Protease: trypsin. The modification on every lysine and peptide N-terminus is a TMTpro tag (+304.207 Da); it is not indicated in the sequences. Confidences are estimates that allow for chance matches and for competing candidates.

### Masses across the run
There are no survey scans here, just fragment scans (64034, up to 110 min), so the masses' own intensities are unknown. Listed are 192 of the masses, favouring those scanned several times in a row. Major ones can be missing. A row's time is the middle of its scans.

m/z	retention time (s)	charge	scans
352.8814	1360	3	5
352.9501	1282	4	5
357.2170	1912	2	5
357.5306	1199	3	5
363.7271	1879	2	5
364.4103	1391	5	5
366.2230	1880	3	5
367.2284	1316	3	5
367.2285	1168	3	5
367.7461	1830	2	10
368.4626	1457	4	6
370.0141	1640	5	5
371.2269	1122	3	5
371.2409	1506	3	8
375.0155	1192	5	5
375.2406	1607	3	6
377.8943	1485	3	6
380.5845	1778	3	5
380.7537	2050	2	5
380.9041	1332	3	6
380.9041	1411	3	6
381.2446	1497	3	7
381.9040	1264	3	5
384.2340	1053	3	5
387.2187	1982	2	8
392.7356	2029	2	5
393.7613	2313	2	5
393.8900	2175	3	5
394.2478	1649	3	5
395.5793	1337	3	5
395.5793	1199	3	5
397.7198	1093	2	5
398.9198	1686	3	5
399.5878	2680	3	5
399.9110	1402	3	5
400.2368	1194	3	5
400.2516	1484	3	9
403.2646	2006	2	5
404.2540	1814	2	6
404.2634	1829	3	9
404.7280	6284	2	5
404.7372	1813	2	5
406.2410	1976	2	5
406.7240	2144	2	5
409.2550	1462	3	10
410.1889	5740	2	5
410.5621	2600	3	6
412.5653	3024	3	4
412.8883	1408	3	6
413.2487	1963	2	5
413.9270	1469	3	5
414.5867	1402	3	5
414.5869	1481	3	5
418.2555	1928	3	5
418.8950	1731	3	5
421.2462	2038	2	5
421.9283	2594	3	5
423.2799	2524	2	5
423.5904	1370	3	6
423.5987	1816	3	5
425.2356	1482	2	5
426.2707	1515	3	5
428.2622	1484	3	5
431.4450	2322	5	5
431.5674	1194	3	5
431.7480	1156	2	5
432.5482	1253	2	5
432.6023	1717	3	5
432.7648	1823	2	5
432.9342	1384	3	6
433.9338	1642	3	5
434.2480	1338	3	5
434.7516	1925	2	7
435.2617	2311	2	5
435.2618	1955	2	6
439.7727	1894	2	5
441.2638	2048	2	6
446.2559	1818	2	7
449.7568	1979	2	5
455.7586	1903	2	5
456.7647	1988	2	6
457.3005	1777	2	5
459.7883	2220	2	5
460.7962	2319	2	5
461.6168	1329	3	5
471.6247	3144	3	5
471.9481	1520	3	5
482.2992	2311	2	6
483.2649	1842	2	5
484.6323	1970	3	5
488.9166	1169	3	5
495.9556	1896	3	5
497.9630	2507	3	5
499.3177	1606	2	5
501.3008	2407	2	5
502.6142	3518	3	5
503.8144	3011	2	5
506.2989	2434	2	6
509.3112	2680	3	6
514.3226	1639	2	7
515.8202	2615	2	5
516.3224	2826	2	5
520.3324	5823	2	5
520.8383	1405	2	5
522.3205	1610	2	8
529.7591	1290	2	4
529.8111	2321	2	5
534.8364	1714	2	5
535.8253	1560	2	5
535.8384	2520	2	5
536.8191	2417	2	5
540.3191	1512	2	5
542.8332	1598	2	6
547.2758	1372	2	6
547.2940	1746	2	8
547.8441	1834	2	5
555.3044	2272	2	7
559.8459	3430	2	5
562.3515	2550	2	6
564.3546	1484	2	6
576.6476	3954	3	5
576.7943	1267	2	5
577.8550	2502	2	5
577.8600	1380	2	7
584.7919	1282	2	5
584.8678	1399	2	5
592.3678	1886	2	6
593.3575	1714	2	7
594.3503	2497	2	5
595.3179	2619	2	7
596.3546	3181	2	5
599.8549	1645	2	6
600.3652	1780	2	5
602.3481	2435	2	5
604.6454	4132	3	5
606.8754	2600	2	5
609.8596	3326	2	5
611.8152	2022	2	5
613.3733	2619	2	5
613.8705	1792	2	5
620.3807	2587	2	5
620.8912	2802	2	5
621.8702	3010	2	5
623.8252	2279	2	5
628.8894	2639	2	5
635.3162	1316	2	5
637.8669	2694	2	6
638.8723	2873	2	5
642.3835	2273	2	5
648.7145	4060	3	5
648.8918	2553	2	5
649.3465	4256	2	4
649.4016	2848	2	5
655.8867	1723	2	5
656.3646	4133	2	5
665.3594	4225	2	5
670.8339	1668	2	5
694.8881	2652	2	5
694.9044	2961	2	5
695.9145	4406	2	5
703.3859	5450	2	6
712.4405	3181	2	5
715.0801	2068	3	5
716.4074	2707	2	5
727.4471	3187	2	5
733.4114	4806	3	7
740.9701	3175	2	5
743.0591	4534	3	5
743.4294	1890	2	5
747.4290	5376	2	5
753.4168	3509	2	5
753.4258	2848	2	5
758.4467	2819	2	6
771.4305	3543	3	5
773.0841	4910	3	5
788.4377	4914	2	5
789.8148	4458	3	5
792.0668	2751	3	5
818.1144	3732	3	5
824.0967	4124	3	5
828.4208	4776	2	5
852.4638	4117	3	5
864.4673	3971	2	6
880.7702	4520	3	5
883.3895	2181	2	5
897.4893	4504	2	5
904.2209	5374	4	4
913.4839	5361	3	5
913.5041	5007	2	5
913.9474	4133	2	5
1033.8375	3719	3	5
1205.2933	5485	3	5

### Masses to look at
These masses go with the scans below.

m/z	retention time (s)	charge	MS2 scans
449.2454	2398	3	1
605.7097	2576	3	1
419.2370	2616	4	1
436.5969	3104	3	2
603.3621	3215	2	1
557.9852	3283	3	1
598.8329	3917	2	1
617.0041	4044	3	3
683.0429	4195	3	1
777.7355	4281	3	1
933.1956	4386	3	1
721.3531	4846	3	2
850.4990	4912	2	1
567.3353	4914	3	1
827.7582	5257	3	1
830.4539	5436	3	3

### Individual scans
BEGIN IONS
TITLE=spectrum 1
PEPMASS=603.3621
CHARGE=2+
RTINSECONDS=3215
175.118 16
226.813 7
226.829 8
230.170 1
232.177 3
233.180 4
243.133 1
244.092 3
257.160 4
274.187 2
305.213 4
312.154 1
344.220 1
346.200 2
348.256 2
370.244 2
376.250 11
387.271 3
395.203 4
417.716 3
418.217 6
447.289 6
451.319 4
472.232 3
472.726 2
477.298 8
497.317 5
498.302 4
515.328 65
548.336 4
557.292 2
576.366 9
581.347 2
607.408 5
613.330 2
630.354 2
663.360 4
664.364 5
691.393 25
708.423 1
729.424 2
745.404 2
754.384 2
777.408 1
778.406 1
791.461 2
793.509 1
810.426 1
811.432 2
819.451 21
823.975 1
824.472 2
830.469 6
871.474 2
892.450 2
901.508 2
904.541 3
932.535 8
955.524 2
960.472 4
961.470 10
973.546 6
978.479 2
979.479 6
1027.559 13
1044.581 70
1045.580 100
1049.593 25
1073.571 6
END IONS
Proposed peptide: ATVN[Deamidated]QLVR, probability 99%
Ions assigned:
| m/z | ion |
|---|---|
| 175.118 | y1 |
| 257.160 | y2-NH3 |
| 274.187 | y2 |
| 305.213 | cleaved tag |
| 348.256 | a1 |
| 370.244 | y3-NH3 |
| 376.250 | b1 |
| 387.271 | y3 |
| 477.298 | b2 |
| 497.317 | y4-H2O |
| 498.302 | y4-NH3 |
| 515.328 | y4 |
| 576.366 | b3 |
| 613.330 | y5-NH3 |
| 630.354 | y5 |
| 691.393 | b4 |
| 729.424 | y6 |
| 791.461 | a5 |
| 819.451 | b5 |
| 830.469 | y7 |
| 904.541 | a6 |
| 932.535 | b6 |

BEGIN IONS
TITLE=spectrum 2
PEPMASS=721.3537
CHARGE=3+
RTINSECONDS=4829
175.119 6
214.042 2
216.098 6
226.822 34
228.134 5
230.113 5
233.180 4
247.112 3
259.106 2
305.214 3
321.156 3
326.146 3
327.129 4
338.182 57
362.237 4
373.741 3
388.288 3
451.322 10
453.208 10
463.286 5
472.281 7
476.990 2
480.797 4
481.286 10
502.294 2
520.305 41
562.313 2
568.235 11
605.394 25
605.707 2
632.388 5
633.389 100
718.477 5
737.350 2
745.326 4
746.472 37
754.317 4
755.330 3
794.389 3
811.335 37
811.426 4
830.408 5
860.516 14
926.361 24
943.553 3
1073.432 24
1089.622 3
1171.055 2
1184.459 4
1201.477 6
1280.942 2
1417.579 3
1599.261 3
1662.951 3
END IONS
Proposed peptide: GTGLLNTQFDGWDDYR, probability 99%
Ions assigned:
| m/z | ion |
|---|---|
| 175.119 | y1 |
| 216.098 | internal NT |
| 228.134 | internal LN |
| 230.113 | internal TQ |
| 305.214 | cleaved tag |
| 321.156 | y2-NH3 |
| 338.182 | y2 |
| 362.237 | b1 |
| 453.208 | y3 |
| 463.286 | b2 |
| 502.294 | b3-H2O |
| 520.305 | b3 |
| 568.235 | y4 |
| 605.394 | a4 |
| 633.389 | b4 |
| 718.477 | a5 |
| 746.472 | b5 |
| 754.317 | y5 |
| 811.335 | y6 |
| 860.516 | b6 |
| 926.361 | y7 |
| 943.553 | b7-H2O |
| 1073.432 | y8 |
| 1089.622 | b8 |
| 1184.459 | y9-NH3 |

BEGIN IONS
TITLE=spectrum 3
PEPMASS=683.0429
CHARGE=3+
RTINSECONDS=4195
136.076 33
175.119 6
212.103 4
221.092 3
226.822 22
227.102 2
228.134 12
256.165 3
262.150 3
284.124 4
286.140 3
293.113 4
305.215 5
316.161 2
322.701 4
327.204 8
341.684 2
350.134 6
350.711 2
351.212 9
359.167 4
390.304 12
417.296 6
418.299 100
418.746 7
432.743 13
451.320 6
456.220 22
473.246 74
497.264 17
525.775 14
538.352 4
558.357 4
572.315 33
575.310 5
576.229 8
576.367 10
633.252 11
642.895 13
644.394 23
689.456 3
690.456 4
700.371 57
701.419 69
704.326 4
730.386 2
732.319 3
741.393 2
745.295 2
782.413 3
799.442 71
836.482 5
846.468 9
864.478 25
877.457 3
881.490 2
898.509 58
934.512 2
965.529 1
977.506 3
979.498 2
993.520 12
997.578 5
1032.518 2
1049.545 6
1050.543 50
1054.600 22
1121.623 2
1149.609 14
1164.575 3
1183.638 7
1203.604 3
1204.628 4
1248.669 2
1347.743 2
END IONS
Proposed peptide: IPEGYEGVVVQVPNSR, probability 99%
Ions assigned:
| m/z | ion |
|---|---|
| 136.076 | imm. Y |
| 175.119 | y1 |
| 212.103 | internal PN |
| 221.092 | internal GY |
| 227.102 | internal PE |
| 228.134 | internal VQ |
| 256.165 | internal GVV |
| 262.150 | y2 |
| 284.124 | internal PEG |
| 286.140 | internal EGV |
| 293.113 | internal YE |
| 305.215 | cleaved tag |
| 327.204 | internal VVQ |
| 341.684 | y6-H2O^2+ |
| 350.134 | internal EGY |
| 359.167 | y3-NH3 |
| 390.304 | a1 |
| 418.299 | b1 |
| 456.220 | y4-NH3 |
| 473.246 | y4 |
| 572.315 | y5 |
| 576.229 | internal PEGYE |
| 633.252 | internal PEGYEG |
| 644.394 | b3 |
| 700.371 | y6 |
| 701.419 | b4 |
| 782.413 | y7-NH3 |
| 799.442 | y7 |
| 836.482 | a5 |
| 846.468 | b5-H2O |
| 864.478 | b5 |
| 881.490 | y8-NH3 |
| 898.509 | y8 |
| 965.529 | a6 |
| 993.520 | b6 |
| 997.578 | y9 |
| 1050.543 | b7 |
| 1054.600 | y10 |
| 1121.623 | a8 |
| 1149.609 | b8 |
| 1183.638 | y11 |
| 1248.669 | b9 |
| 1347.743 | b10 |

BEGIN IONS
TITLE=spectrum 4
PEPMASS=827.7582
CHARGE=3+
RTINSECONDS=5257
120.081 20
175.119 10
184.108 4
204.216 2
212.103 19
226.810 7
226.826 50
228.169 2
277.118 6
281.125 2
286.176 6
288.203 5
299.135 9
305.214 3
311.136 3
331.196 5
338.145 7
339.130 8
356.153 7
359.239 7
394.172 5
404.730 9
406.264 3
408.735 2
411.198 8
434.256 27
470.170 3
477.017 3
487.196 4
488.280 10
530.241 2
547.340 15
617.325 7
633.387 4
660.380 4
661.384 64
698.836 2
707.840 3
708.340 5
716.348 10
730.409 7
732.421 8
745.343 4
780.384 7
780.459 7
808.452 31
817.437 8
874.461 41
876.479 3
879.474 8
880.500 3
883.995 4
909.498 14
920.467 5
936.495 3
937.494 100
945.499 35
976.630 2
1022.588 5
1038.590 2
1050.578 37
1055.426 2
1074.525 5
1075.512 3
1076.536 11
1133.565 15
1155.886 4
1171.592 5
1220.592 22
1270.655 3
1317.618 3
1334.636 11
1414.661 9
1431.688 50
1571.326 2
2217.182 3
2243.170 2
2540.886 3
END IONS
Proposed peptide: ELNFEIPNSGMAGSLEEALR, probability 99%
Ions assigned:
| m/z | ion |
|---|---|
| 120.081 | imm. F |
| 175.119 | y1 |
| 184.108 | internal PN-CO |
| 212.103 | internal PN |
| 277.118 | internal FE |
| 281.125 | internal PNS-H2O |
| 288.203 | y2 |
| 299.135 | internal PNS |
| 305.214 | cleaved tag |
| 359.239 | y3 |
| 406.264 | a1 |
| 434.256 | b1 |
| 487.196 | internal PNSGM |
| 488.280 | y4 |
| 547.340 | b2 |
| 617.325 | y5 |
| 633.387 | a3 |
| 661.384 | b3 |
| 707.840 | y14-NH3^2+ |
| 716.348 | y14^2+ |
| 730.409 | y6 |
| 780.459 | a4 |
| 808.452 | b4 |
| 817.437 | y7 |
| 874.461 | y8 |
| 909.498 | a5 |
| 920.467 | b5-NH3 |
| 937.494 | b5 |
| 945.499 | y9 |
| 1022.588 | a6 |
| 1050.578 | b6 |
| 1076.536 | y10 |
| 1133.565 | y11 |
| 1220.592 | y12 |
| 1317.618 | y13-NH3 |
| 1334.636 | y13 |
| 1414.661 | y14-NH3 |
| 1431.688 | y14 |

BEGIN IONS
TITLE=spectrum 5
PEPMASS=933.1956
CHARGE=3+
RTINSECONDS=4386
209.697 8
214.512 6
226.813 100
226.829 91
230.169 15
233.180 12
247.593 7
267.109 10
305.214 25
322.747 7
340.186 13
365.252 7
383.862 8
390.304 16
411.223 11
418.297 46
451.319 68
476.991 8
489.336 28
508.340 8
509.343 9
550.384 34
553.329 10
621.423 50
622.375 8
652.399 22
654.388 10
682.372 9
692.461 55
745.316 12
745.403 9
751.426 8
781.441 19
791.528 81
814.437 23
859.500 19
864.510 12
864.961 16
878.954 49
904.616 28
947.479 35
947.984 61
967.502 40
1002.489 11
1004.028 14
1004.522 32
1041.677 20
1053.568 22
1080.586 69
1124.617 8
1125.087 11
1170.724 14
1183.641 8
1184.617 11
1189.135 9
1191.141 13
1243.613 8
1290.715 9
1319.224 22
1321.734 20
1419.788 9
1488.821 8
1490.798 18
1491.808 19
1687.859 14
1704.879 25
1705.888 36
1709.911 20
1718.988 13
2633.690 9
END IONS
Proposed peptide: IAYEEGLPLEAHEHIVAAVK, probability 99%
Ions assigned:
| m/z | ion |
|---|---|
| 267.109 | internal HE |
| 305.214 | cleaved tag |
| 340.186 | internal PLE |
| 390.304 | a1 |
| 411.223 | internal PLEA |
| 418.297 | b1 |
| 451.319 | y1 |
| 489.336 | b2 |
| 550.384 | y2 |
| 621.423 | y3 |
| 652.399 | b3 |
| 654.388 | y9^2+ |
| 692.461 | y4 |
| 781.441 | b4 |
| 791.528 | y5 |
| 814.437 | b12^2+ |
| 859.500 | y13^2+ |
| 878.954 | b13^2+ |
| 904.616 | y6 |
| 947.479 | b14^2+ |
| 947.984 | b14^2+ iso1 |
| 967.502 | b6 |
| 1004.028 | b15^2+ |
| 1004.522 | b15^2+ iso1 |
| 1041.677 | y7 |
| 1053.568 | b16^2+ |
| 1080.586 | b7 |
| 1124.617 | b18^2+ |
| 1170.724 | y8 |
| 1290.715 | b9 |
| 1419.788 | b10 |
| 1490.798 | b11 |
| 1491.808 | b11 iso1 |

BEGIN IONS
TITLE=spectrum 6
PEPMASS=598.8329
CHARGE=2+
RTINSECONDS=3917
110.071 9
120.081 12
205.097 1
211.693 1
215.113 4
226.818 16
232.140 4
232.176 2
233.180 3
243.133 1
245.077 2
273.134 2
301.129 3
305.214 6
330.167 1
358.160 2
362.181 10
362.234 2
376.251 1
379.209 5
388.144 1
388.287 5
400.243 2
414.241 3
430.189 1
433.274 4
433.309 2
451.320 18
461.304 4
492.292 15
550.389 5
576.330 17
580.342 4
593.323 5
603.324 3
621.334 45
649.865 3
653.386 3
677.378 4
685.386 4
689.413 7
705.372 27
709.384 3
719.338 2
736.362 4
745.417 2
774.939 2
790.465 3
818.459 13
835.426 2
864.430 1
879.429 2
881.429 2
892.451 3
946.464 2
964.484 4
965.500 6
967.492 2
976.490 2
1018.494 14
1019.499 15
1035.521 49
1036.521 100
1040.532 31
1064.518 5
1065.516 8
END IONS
Proposed peptide: GVDEIFGR, probability 99%
Ions assigned:
| m/z | ion |
|---|---|
| 120.081 | imm. F |
| 215.113 | y2-NH3 |
| 232.140 | y2 |
| 305.214 | cleaved tag |
| 358.160 | internal DEI |
| 362.181 | y3-NH3 |
| 362.234 | b1 |
| 379.209 | y3 |
| 433.309 | a2 |
| 461.304 | b2 |
| 492.292 | y4 |
| 576.330 | b3 |
| 603.324 | y5-H2O |
| 621.334 | y5 |
| 677.378 | a4 |
| 705.372 | b4 |
| 719.338 | y6-NH3 |
| 736.362 | y6 |
| 790.465 | a5 |
| 818.459 | b5 |
| 835.426 | y7 |

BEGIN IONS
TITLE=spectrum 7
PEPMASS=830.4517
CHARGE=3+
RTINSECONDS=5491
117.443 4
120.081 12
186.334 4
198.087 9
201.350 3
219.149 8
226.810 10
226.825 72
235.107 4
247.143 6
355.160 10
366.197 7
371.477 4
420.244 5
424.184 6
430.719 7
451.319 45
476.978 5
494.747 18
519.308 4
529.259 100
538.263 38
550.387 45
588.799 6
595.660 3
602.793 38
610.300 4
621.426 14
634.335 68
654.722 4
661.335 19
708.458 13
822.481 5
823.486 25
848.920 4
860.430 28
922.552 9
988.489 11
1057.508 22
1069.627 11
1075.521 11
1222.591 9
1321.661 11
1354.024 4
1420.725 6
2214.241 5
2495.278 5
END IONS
Proposed peptide: DVDPEQSFVVFVDSAVK, probability 99%
Ions assigned:
| m/z | ion |
|---|---|
| 120.081 | imm. F |
| 219.149 | internal FV-CO |
| 235.107 | internal SF |
| 247.143 | internal FV |
| 355.160 | internal PEQ |
| 420.244 | b1 |
| 451.319 | y1 |
| 519.308 | b2 |
| 550.387 | y2 |
| 621.426 | y3 |
| 634.335 | b3 |
| 708.458 | y4 |
| 823.486 | y5 |
| 860.430 | b5 |
| 922.552 | y6 |
| 988.489 | b6 |
| 1057.508 | b7-H2O |
| 1069.627 | y7 |
| 1075.521 | b7 |
| 1222.591 | b8 |
| 1321.661 | b9 |
| 1420.725 | b10 |

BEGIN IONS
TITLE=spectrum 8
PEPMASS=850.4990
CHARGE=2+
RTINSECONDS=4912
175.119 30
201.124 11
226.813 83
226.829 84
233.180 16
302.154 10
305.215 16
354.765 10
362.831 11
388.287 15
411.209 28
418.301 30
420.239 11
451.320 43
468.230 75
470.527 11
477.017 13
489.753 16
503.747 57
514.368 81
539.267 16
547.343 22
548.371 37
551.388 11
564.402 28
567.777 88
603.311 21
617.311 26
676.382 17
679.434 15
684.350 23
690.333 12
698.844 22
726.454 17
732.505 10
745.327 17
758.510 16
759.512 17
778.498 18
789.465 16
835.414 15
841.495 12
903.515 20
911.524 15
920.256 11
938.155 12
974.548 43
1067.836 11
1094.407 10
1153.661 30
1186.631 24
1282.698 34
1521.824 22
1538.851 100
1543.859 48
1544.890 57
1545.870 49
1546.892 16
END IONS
Proposed peptide: LQ[Deamidated]ELNAPDIIIR, probability 99%
Ions assigned:
| m/z | ion |
|---|---|
| 175.119 | y1 |
| 305.215 | cleaved tag |
| 418.301 | b1 |
| 514.368 | y4 |
| 547.343 | b2 |
| 676.382 | b3 |
| 726.454 | y6 |
| 789.465 | b4 |
| 841.495 | p-H2O^2+ |
| 903.515 | b5 |
| 911.524 | y8 |
| 974.548 | b6 |
| 1153.661 | y10 |
| 1186.631 | b8 |
| 1282.698 | y11 |

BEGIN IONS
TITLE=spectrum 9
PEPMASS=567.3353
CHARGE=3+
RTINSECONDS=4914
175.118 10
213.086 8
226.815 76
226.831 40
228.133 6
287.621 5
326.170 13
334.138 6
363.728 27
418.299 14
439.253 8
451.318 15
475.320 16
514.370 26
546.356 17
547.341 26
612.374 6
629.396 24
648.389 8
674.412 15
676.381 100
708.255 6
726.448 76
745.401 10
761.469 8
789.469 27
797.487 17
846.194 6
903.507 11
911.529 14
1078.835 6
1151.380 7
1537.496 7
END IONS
The same neutral mass as scan 8, in a different charge state and at about the same time. Shared peaks include scan 8's b2, b3, b4, b5, y1, y4, y6 and y8.
Proposed peptide: LQ[Deamidated]ELNAPDIIIR, probability 98%
Ions assigned:
| m/z | ion |
|---|---|
| 175.118 | y1 |
| 213.086 | internal PD |
| 228.133 | internal LN |
| 326.170 | internal PDI |
| 363.728 | y6^2+ |
| 418.299 | b1 |
| 439.253 | internal PDII |
| 514.370 | y4 |
| 547.341 | b2 |
| 612.374 | y5-NH3 |
| 629.396 | y5 |
| 648.389 | a3 |
| 676.381 | b3 |
| 726.448 | y6 |
| 761.469 | a4 |
| 789.469 | b4 |
| 797.487 | y7 |
| 903.507 | b5 |
| 911.529 | y8 |

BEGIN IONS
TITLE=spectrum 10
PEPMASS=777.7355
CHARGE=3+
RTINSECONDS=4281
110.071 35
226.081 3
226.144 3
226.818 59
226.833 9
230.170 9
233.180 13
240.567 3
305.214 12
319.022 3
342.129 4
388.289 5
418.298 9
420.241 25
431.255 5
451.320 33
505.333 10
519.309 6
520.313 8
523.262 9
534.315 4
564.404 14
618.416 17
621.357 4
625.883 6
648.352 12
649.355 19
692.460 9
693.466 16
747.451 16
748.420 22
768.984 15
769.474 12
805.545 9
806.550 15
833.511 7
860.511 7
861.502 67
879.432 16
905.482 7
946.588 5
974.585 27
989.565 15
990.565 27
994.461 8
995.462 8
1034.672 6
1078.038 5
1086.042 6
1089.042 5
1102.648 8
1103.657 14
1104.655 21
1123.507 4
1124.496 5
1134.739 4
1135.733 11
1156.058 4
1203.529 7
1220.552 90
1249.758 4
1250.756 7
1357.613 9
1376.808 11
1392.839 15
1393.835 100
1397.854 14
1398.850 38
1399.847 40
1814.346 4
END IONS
Proposed peptide: LSIENLHPEDLNEYANR, probability 99%
Ions assigned:
| m/z | ion |
|---|---|
| 110.071 | imm. H |
| 305.214 | cleaved tag |
| 342.129 | internal PED |
| 418.298 | b1 |
| 505.333 | b2 |
| 523.262 | y4 |
| 618.416 | b3 |
| 747.451 | b4 |
| 833.511 | a5 |
| 861.502 | b5 |
| 879.432 | y7 |
| 946.588 | a6 |
| 974.585 | b6 |
| 994.461 | y8 |
| 995.462 | y8 iso1 |
| 1123.507 | y9 |
| 1203.529 | y10-NH3 |
| 1220.552 | y10 |
| 1357.613 | y11 |
Apparently also in the isolation window: DVEVLQIK [z=2] - y1 451.320, b2 519.309, y2 564.404, b3 648.352, y3 692.460, y4 805.545, b5 860.511

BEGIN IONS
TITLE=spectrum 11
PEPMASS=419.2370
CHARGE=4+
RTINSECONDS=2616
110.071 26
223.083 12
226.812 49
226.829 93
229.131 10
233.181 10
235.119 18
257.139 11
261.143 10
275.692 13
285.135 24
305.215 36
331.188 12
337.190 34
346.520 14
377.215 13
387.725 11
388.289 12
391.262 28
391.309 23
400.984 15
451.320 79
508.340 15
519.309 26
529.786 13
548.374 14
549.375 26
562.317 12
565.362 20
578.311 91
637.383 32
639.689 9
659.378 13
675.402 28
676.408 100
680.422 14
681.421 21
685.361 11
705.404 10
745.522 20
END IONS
Proposed peptide: DVPHFHGEK, probability 99%
Ions assigned:
| m/z | ion |
|---|---|
| 110.071 | imm. H |
| 305.215 | cleaved tag |
| 346.520 | b6^3+ |
| 377.215 | b4^2+ |
| 387.725 | y4^2+ |
| 451.320 | y1 |
| 519.309 | b2 |
| 529.786 | y6^2+ |
| 578.311 | y7^2+ |
| 637.383 | y3 |

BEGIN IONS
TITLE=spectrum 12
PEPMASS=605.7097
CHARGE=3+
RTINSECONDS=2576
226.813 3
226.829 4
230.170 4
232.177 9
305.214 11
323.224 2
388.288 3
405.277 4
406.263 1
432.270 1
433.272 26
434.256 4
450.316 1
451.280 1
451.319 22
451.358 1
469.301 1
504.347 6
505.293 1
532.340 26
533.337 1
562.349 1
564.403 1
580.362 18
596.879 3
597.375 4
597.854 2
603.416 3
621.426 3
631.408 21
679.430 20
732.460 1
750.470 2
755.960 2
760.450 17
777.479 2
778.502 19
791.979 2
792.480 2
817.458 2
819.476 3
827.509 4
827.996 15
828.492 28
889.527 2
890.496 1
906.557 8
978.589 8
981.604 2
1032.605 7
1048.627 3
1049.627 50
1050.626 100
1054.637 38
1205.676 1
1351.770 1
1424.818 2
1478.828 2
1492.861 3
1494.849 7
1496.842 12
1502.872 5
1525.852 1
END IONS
Proposed peptide: EAKQEGIK, probability 90%
Ions assigned:
| m/z | ion |
|---|---|
| 305.214 | cleaved tag |
| 406.263 | a1 |
| 434.256 | b1 |
| 451.319 | y1 |
| 469.301 | b3^2+ |
| 505.293 | b2 |
| 564.403 | y2 |
| 597.854 | b5^2+ |
| 603.416 | y3-H2O |
| 621.426 | y3 |
| 732.460 | y4-H2O |
| 750.470 | y4 |
| 1048.627 | b4-NH3 |

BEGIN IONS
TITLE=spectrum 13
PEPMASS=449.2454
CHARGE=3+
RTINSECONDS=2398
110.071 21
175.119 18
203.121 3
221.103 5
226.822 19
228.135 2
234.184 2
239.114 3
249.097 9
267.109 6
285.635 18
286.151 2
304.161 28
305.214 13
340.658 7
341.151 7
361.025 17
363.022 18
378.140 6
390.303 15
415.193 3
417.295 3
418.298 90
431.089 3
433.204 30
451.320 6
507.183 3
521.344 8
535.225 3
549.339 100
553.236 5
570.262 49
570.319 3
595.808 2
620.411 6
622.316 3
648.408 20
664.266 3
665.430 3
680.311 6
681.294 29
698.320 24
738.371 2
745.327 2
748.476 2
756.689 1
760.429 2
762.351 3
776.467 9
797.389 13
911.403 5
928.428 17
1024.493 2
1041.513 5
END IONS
Proposed peptide: LMVQHEER, probability 99%
Ions assigned:
| m/z | ion |
|---|---|
| 110.071 | imm. H |
| 175.119 | y1 |
| 228.135 | internal VQ |
| 239.114 | internal HE-CO |
| 249.097 | internal HE-H2O |
| 267.109 | internal HE |
| 285.635 | y4^2+ |
| 286.151 | y2-H2O |
| 304.161 | y2 |
| 305.214 | cleaved tag |
| 340.658 | y5-H2O^2+ |
| 341.151 | y5-NH3^2+ |
| 390.303 | a1 |
| 415.193 | y3-H2O |
| 418.298 | b1 |
| 433.204 | y3 |
| 521.344 | a2 |
| 549.339 | b2 |
| 553.236 | y4-NH3 |
| 570.262 | y4 |
| 620.411 | a3 |
| 648.408 | b3 |
| 680.311 | y5-H2O |
| 681.294 | y5-NH3 |
| 698.320 | y5 |
| 776.467 | b4 |
| 797.389 | y6 |
| 911.403 | y7-NH3 |
| 928.428 | y7 |

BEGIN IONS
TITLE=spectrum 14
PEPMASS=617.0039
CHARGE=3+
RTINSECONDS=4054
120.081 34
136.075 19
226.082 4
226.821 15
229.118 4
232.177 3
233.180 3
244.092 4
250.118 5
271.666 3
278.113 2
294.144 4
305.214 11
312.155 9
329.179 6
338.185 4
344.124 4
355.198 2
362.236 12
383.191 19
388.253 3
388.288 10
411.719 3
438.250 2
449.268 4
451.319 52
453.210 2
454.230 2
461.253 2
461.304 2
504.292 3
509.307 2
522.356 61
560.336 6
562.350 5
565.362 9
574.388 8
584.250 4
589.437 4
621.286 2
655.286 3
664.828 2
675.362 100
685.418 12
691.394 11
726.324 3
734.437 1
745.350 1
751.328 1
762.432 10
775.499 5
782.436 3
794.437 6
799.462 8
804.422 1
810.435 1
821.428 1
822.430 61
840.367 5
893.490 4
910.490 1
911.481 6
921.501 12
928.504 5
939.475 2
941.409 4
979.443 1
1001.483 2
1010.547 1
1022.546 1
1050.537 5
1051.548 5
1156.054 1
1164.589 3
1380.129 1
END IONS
Proposed peptide: GPTDFVENYAK, probability 99%
Ions assigned:
| m/z | ion |
|---|---|
| 120.081 | imm. F |
| 136.075 | imm. Y |
| 226.082 | internal EN-H2O |
| 229.118 | internal VE |
| 244.092 | internal EN |
| 250.118 | internal NY-CO |
| 278.113 | internal NY |
| 305.214 | cleaved tag |
| 362.236 | b1 |
| 451.319 | y1 |
| 522.356 | y2 |
| 560.336 | b3 |
| 675.362 | b4 |
| 685.418 | y3 |
| 782.436 | y4-NH3 |
| 794.437 | a5 |
| 799.462 | y4 |
| 804.422 | b5-H2O |
| 822.430 | b5 |
| 910.490 | y5-H2O |
| 911.481 | y5-NH3 |
| 921.501 | b6 |
| 928.504 | y5 |
| 1010.547 | y6-NH3 |
| 1022.546 | a7 |
| 1050.537 | b7 |
| 1051.548 | b7 iso1 |
| 1164.589 | b8 |

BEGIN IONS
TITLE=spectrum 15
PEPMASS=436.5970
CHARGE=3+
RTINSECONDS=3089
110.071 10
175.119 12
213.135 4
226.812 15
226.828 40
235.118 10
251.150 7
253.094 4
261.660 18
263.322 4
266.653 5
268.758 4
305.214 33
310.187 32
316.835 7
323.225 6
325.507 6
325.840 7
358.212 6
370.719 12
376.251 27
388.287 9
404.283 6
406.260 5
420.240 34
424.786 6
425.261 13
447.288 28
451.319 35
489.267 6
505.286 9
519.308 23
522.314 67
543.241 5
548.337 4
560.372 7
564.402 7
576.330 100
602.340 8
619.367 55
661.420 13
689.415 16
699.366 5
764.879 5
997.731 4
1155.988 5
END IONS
Proposed peptide: DVGIPPHLR, probability 99%
Ions assigned:
| m/z | ion |
|---|---|
| 110.071 | imm. H |
| 175.119 | y1 |
| 213.135 | y3^2+ |
| 235.118 | internal PH |
| 251.150 | internal HL |
| 261.660 | y4^2+ |
| 305.214 | cleaved tag |
| 310.187 | y5^2+ |
| 358.212 | y6-NH3^2+ |
| 420.240 | b1 |
| 425.261 | y3 |
| 505.286 | y4-NH3 |
| 519.308 | b2 |
| 522.314 | y4 |
| 548.337 | a3 |
| 576.330 | b3 |
| 602.340 | y5-NH3 |
| 619.367 | y5 |
| 661.420 | a4 |
| 689.415 | b4 |

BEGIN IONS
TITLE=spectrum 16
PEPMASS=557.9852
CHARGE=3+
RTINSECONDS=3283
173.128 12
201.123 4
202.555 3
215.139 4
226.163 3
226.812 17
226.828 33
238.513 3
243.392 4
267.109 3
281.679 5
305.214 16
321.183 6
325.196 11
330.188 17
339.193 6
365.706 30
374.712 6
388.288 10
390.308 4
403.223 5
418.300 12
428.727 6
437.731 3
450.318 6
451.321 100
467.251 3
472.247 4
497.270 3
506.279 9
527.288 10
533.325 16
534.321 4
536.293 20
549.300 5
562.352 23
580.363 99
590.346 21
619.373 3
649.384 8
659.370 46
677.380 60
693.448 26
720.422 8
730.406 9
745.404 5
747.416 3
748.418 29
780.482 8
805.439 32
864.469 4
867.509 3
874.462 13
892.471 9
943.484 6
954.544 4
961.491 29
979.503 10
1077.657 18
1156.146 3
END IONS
Proposed peptide: LDGSAGSSLEK, probability 99%
Ions assigned:
| m/z | ion |
|---|---|
| 173.128 | internal SL-CO |
| 201.123 | internal SL |
| 226.163 | y1^2+ |
| 281.679 | y2-H2O^2+ |
| 305.214 | cleaved tag |
| 390.308 | a1 |
| 418.300 | b1 |
| 451.321 | y1 |
| 533.325 | b2 |
| 562.352 | a3 |
| 580.363 | y2 |
| 590.346 | b3 |
| 649.384 | a4 |
| 659.370 | b4-H2O |
| 677.380 | b4 |
| 693.448 | y3 |
| 720.422 | a5 |
| 730.406 | b5-H2O |
| 748.418 | b5 |
| 780.482 | y4 |
| 805.439 | b6 |
| 867.509 | y5 |
| 874.462 | b7-H2O |
| 892.471 | b7 |
| 961.491 | b8-H2O |
| 979.503 | b8 |

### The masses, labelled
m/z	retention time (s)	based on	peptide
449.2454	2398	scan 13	LMVQHEER
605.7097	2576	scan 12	EAKQEGIK
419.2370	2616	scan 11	DVPHFHGEK
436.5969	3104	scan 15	DVGIPPHLR
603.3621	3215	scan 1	ATVN[Deamidated]QLVR
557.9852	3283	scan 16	LDGSAGSSLEK
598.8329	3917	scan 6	GVDEIFGR
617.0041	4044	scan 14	GPTDFVENYAK
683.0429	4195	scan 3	IPEGYEGVVVQVPNSR
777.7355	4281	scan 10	LSIENLHPEDLNEYANR
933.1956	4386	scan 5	IAYEEGLPLEAHEHIVAAVK
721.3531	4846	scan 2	GTGLLNTQFDGWDDYR
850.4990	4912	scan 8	LQ[Deamidated]ELNAPDIIIR
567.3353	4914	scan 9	LQ[Deamidated]ELNAPDIIIR
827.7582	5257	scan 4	ELNFEIPNSGMAGSLEEALR
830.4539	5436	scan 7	DVDPEQSFVVFVDSAVK